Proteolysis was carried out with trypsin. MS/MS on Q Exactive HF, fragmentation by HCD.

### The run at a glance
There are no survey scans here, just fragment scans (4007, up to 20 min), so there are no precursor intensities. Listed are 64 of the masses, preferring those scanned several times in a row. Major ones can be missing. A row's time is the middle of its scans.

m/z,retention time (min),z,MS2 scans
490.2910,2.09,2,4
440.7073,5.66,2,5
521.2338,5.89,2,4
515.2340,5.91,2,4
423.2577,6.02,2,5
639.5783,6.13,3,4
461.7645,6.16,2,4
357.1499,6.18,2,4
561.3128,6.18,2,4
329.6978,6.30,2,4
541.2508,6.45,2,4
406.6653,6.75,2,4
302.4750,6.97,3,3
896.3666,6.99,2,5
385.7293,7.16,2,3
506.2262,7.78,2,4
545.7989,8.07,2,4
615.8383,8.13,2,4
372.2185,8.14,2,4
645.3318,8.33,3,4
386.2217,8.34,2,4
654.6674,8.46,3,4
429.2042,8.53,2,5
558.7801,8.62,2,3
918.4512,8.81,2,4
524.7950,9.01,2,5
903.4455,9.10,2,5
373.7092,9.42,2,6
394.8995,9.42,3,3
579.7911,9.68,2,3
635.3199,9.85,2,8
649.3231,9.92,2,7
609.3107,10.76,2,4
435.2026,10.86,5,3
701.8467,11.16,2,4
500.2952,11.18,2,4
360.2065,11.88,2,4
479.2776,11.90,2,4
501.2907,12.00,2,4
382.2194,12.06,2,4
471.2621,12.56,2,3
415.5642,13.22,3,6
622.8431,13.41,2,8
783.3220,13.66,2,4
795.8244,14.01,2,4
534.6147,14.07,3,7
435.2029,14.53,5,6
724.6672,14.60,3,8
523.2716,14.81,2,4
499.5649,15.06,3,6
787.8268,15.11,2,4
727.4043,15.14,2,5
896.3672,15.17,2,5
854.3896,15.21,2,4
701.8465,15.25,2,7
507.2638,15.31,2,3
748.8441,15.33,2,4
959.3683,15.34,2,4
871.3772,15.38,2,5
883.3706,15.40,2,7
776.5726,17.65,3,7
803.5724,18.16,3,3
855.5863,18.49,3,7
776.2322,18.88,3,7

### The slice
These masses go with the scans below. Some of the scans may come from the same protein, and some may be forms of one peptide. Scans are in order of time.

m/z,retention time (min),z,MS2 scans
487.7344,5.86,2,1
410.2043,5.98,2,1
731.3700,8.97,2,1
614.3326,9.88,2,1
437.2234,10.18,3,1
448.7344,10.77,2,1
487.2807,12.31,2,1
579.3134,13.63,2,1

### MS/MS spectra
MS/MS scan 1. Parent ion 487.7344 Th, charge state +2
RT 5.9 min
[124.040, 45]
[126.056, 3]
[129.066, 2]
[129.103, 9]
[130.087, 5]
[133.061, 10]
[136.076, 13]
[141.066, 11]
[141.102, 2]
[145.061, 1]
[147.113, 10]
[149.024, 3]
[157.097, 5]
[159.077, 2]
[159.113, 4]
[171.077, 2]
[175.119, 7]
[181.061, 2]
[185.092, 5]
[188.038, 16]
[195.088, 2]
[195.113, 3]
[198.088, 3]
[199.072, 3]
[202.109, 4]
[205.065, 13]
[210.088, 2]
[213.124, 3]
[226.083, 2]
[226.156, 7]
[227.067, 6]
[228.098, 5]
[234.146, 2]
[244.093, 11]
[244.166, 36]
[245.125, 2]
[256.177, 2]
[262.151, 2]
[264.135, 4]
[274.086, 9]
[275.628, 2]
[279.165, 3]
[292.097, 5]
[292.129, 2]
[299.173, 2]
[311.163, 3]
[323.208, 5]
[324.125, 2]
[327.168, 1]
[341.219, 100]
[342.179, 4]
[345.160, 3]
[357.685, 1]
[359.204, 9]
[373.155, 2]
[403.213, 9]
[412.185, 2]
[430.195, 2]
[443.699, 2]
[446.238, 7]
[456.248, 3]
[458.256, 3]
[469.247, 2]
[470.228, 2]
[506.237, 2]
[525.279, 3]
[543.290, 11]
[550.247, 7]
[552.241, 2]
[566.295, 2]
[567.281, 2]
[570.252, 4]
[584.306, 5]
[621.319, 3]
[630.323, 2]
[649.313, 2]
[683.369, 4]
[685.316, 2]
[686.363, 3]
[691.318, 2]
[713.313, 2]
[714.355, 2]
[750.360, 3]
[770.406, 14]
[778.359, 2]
Candidate: GM[Oxidation]SVQDPPK (0.99)
Labelled peaks: y1 +K = 147.113 | y2 +P = 244.166 | y3 +P = 341.219 | y4 +D = 456.248 | y5 +Q = 584.306 | y6 +V = 683.369 | y7 +S = 770.406 | b2 +GM[Oxidation] = 205.065 | b3 +S = 292.097 | y1-H2O = 129.103 | y1-NH3 = 130.087 | y2-H2O = 226.156 | y3-H2O = 323.208 | y5-H2O = 566.295 | y5-NH3 = 567.281 | b2-CH4SO = 141.066 | b3-CH4SO = 228.098 | b3-H2O = 274.086 | b4-CH4SO = 327.168 | b4-H2O = 373.155 | b6-CH4SO = 570.252 | internal SVQD = 430.195

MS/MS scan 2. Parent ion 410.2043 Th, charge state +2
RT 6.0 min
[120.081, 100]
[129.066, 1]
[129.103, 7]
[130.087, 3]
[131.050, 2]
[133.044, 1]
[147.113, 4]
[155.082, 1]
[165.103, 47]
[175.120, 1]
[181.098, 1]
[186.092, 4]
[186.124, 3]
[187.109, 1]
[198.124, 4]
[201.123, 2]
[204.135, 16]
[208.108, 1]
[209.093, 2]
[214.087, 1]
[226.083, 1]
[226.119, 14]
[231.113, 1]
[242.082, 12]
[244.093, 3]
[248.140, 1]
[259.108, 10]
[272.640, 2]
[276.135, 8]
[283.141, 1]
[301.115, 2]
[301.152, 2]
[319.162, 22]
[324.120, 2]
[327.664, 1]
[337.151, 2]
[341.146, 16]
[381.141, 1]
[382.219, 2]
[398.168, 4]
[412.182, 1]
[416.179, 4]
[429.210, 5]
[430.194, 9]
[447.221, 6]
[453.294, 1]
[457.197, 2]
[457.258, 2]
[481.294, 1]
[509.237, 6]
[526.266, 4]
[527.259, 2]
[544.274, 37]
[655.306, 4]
Candidate: FQPQDGK (0.99)
Labelled peaks: y1 +K = 147.113 | y2 +G = 204.135 | y3 +D = 319.162 | y4 +Q = 447.221 | y5 +P = 544.274 | y5++ = 272.640 | b2 +FQ = 276.135 | y1-H2O = 129.103 | y1-NH3 = 130.087 | y2-H2O = 186.124 | y2-NH3 = 187.109 | y3-H2O = 301.152 | y4-H2O = 429.210 | y4-NH3 = 430.194 | y5-H2O = 526.266 | y6-NH3 = 655.306 | y6-H2O++ = 327.664 | b2-NH3 = 259.108 | a2 = 248.140 | internal QP-CO = 198.124 | internal QP = 226.119 | internal QD = 244.093 | internal QDG = 301.115 | internal PQD = 341.146 | internal PQDG = 398.168 | F immonium = 120.081

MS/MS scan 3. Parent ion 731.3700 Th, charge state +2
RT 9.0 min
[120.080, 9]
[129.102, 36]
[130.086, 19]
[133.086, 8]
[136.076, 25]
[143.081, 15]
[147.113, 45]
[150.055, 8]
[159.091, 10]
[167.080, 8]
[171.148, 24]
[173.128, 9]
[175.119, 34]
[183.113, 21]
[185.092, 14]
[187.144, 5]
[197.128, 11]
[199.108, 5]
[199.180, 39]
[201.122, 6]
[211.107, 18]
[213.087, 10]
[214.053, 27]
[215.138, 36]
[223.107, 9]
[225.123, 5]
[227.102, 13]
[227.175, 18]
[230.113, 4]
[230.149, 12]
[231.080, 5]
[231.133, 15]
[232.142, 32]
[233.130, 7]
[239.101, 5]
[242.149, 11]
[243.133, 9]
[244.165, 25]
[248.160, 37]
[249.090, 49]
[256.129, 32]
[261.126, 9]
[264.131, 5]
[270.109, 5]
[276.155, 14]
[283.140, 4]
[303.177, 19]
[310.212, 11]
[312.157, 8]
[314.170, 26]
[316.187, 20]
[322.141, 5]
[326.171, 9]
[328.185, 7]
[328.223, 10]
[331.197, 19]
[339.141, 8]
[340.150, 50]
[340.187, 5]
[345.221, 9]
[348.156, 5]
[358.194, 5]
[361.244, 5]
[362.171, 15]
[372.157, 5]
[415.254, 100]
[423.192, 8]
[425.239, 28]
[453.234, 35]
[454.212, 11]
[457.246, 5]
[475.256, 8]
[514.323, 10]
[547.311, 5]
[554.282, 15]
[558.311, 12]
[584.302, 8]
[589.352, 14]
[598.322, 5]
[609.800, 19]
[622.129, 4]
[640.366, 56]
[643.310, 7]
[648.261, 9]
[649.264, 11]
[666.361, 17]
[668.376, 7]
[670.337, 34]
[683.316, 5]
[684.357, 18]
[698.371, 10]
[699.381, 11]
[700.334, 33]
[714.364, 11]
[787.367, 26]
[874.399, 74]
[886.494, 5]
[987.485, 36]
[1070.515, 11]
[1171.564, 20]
Candidate: LITM[Oxidation]ISSPNGEQR (0.99)
Labelled peaks: y1 +R = 175.119 | y2 +Q = 303.177 | y6 = 700.334 | y7 +S = 787.367 | y8 +S = 874.399 | y9 +I = 987.485 | b2 +LI = 227.175 | b3 +T = 328.223 | b4 +M[Oxidation] = 475.256 | y10-CH4SO = 1070.515 | y11-CH4SO = 1171.564 | b3-H2O = 310.212 | b4-H2O = 457.246 | a2 = 199.180

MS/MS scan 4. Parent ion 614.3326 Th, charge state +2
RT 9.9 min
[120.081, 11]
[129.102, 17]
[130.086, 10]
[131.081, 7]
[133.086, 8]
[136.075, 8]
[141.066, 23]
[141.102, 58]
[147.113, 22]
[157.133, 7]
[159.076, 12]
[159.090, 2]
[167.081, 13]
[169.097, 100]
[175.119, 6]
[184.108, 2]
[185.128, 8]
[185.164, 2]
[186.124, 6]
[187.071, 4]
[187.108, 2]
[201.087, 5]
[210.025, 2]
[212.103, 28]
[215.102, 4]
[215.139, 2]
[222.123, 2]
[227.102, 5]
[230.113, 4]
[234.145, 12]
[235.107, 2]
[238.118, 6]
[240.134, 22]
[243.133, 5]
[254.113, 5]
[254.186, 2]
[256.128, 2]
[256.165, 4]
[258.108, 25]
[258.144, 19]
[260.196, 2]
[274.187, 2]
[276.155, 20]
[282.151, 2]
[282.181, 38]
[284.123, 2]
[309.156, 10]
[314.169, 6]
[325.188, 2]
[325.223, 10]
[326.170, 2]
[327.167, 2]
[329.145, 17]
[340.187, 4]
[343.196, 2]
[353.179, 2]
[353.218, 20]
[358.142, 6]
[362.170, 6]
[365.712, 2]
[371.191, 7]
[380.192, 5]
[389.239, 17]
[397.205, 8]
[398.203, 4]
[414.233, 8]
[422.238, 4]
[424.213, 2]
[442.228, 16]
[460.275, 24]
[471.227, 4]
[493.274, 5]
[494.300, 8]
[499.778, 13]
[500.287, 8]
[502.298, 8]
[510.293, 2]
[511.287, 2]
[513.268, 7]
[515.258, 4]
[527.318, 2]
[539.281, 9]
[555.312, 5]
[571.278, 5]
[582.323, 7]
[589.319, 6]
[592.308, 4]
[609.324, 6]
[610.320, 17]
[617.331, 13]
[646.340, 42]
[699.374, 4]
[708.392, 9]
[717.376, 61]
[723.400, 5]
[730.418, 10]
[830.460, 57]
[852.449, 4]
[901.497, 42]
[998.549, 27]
Candidate: ASAPALAGEALEK (0.99)
Labelled peaks: y1 +K = 147.113 | y2 +E = 276.155 | y3 +L = 389.239 | y4 +A = 460.275 | y5 +E = 589.319 | y6 +G = 646.340 | y7 +A = 717.376 | y8 +L = 830.460 | y9 +A = 901.497 | y10 +P = 998.549 | y10++ = 499.778 | b2 +AS = 159.076 | b3 +A = 230.113 | b4 +P = 327.167 | b5 +A = 398.203 | b6 +L = 511.287 | b7 +A = 582.323 | y1-H2O = 129.102 | y1-NH3 = 130.086 | y2-H2O = 258.144 | b2-H2O = 141.066 | b3-H2O = 212.103 | b4-H2O = 309.156 | b5-H2O = 380.192 | b6-H2O = 493.274 | a2 = 131.081 | internal AP-CO = 141.102 | internal AL-CO = 157.133 | internal AP = 169.097 | internal AL = 185.128 | internal GE = 187.071 | internal EA = 201.087 | internal LE-CO = 215.139 | internal SAP-H2O = 238.118 | internal APA = 240.134 | internal LE = 243.133 | internal SAP = 256.128 | internal ALA = 256.165 | internal AGE = 258.108 | internal PAL = 282.181 | internal EAL = 314.169 | internal AGEA = 329.145 | internal APAL = 353.218 | internal LAGE = 371.191 | internal PALAGE = 539.281

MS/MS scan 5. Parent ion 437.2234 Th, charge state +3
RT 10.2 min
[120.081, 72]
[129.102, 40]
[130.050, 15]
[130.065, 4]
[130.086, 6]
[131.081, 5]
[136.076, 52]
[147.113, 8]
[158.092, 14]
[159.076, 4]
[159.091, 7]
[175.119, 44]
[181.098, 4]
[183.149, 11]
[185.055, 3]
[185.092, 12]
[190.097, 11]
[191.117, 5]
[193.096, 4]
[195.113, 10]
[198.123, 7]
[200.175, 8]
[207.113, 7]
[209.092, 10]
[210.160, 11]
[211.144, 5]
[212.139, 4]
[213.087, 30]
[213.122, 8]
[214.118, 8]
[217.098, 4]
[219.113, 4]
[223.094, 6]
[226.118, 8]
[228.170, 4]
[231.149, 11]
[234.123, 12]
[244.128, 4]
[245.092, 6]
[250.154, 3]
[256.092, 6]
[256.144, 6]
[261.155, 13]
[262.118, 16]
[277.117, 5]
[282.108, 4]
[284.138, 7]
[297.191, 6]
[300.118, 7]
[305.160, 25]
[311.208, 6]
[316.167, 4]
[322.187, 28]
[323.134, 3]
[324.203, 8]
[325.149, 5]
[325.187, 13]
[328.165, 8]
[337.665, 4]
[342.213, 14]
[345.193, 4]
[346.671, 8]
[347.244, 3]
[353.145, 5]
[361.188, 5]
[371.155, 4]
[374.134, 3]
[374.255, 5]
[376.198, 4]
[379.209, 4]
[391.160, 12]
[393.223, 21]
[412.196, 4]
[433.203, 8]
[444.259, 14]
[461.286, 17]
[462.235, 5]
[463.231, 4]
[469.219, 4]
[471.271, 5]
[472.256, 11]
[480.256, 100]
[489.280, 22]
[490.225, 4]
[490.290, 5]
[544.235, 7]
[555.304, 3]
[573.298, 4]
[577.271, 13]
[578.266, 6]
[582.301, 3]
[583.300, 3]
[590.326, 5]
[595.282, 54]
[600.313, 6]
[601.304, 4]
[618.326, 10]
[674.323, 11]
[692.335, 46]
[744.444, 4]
Candidate: KVNFEPDSAFR (0.99)
Labelled peaks: y1 +R = 175.119 | y2 +F = 322.187 | y3 +A = 393.223 | y4 +S = 480.256 | y5 +D = 595.282 | y6 +P = 692.335 | y6++ = 346.671 | b2 +KV = 228.170 | b3 +N = 342.213 | b4 +F = 489.280 | b5 +E = 618.326 | y1-NH3 = 158.092 | y2-NH3 = 305.160 | y3-NH3 = 376.198 | y4-NH3 = 463.231 | y5-H2O = 577.271 | y6-H2O = 674.323 | y6-H2O++ = 337.665 | b2-H2O = 210.160 | b2-NH3 = 211.144 | b3-H2O = 324.203 | b3-NH3 = 325.187 | b4-H2O = 471.271 | b4-NH3 = 472.256 | b5-H2O = 600.313 | a2 = 200.175 | a4 = 461.286 | a5 = 590.326 | internal SA-CO = 131.081 | internal SA = 159.076 | internal PD-CO = 185.092 | internal AF-CO = 191.117 | internal PD = 213.087 | internal VN = 214.118 | internal AF = 219.113 | internal NF-CO = 234.123 | internal NF = 262.118 | internal FE = 277.117 | internal PDS-H2O = 282.108 | internal PDS = 300.118 | internal VNF = 361.188 | internal PDSA = 371.155 | internal NFE = 391.160 | internal VNFE = 490.225 | F immonium = 120.081

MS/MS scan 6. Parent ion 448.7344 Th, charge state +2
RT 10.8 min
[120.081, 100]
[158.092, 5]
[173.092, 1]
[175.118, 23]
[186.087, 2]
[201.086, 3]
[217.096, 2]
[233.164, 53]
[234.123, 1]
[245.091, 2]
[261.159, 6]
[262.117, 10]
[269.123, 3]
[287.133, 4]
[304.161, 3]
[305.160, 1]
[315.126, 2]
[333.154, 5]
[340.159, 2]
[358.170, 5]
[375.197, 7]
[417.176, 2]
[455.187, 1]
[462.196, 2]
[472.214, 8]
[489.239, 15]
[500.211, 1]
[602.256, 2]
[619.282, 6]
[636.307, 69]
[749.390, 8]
Candidate: FIFNAER (0.99)
Labelled peaks: y1 +R = 175.118 | y2 +E = 304.161 | y3 +A = 375.197 | y4 +N = 489.239 | y5 +F = 636.307 | y6 +I = 749.390 | b2 +FI = 261.159 | y1-NH3 = 158.092 | y2-NH3 = 287.133 | y3-NH3 = 358.170 | y4-NH3 = 472.214 | y5-NH3 = 619.282 | a2 = 233.164 | internal AE-CO = 173.092 | internal NA = 186.087 | internal AE = 201.086 | internal FN-CO = 234.123 | internal FN = 262.117 | internal NAE = 315.126 | internal FNA = 333.154 | internal FNAE = 462.196 | F immonium = 120.081

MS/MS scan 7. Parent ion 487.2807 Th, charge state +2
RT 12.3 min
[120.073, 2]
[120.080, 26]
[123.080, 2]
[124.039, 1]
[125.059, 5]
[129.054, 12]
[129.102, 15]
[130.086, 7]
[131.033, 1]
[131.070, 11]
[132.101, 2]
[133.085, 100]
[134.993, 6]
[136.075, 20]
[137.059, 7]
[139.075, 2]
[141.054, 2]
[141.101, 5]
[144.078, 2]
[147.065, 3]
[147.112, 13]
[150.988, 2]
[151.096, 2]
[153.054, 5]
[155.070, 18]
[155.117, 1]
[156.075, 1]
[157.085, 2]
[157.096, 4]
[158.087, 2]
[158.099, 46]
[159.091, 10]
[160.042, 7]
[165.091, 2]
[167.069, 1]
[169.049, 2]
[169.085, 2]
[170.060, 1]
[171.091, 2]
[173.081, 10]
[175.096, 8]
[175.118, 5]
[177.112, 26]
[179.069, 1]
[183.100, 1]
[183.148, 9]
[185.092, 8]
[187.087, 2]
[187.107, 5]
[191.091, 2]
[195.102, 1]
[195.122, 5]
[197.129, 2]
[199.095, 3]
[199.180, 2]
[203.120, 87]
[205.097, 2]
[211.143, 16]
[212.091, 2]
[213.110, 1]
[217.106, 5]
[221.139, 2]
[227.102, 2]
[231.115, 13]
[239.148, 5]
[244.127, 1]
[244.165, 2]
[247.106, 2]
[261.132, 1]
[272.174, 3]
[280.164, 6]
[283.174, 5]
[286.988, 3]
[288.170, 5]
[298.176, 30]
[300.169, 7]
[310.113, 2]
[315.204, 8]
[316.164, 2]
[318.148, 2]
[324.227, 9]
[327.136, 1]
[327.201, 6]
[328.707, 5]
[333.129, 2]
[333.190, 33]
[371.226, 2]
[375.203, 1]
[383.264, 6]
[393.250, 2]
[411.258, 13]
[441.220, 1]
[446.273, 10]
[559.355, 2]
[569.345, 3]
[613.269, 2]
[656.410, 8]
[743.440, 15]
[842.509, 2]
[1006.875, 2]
Candidate: MVSPLLWK (0.99)
Labelled peaks: y1 +K = 147.112 | y2 +W = 333.190 | y3 +L = 446.273 | y4 +L = 559.355 | y5 +P = 656.410 | y5++ = 328.707 | y6 +S = 743.440 | y7 +V = 842.509 | b2 +MV = 231.115 | b3 +S = 318.148 | y1-H2O = 129.102 | y1-NH3 = 130.086 | y2-NH3 = 316.164 | a2 = 203.120 | internal SPL-H2O = 280.164 | internal SPL = 298.176 | internal PLL = 324.227 | internal SPLL = 411.258 | W immonium = 159.091

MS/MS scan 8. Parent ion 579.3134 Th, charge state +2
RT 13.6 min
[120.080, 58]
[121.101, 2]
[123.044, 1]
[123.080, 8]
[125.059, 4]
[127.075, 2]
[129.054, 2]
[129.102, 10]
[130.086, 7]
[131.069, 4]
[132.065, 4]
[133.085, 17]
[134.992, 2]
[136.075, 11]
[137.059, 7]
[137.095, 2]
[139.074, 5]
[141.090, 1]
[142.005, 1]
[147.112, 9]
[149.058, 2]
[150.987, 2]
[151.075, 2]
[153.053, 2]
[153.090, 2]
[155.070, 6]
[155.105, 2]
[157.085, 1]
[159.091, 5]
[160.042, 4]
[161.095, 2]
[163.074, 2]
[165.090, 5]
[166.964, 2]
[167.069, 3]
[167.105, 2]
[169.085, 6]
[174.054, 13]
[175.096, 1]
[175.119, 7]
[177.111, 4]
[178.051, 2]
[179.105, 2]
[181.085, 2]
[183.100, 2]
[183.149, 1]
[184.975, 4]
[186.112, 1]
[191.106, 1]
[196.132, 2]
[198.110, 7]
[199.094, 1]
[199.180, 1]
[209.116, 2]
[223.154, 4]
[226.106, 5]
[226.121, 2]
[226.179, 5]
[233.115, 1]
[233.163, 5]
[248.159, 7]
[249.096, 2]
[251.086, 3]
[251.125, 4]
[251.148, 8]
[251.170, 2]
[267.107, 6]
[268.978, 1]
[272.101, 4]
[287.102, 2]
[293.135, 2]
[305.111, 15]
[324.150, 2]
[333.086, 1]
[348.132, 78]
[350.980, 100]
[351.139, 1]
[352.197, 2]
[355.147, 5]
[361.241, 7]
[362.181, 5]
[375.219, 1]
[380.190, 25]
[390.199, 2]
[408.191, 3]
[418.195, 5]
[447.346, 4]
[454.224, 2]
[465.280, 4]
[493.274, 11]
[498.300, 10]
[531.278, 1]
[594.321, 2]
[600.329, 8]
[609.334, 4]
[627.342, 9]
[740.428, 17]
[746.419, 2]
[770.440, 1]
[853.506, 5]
Candidate: [Formyl]-EFILEHLTK (0.80) or something unlisted (0.20)
Labelled peaks: y1 +K = 147.112 | y2 +T = 248.159 | y3 +L = 361.241 | y4 +H = 498.300 | y5 +E = 627.342 | y6 +L = 740.428 | y7 +I = 853.506 | b2 +[Formyl]-EF = 305.111 | b3 +I = 418.195 | b4 +L = 531.278 | y1-H2O = 129.102 | y1-NH3 = 130.086 | y5-H2O = 609.334 | b2-H2O = 287.102 | a3 = 390.199 | internal HLT = 352.197 | internal LEH-H2O = 362.181 | internal LEH = 380.190 | internal ILEH = 493.274 | F immonium = 120.080

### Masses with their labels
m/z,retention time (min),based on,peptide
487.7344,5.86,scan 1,GM[Oxidation]SVQDPPK
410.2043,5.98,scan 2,FQPQDGK
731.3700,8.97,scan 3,LITM[Oxidation]ISSPNGEQR
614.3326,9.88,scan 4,ASAPALAGEALEK
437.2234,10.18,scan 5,KVNFEPDSAFR
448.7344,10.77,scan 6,FIFNAER
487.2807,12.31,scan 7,MVSPLLWK
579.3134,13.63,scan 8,[Formyl]-EFILEHLTK (uncertain)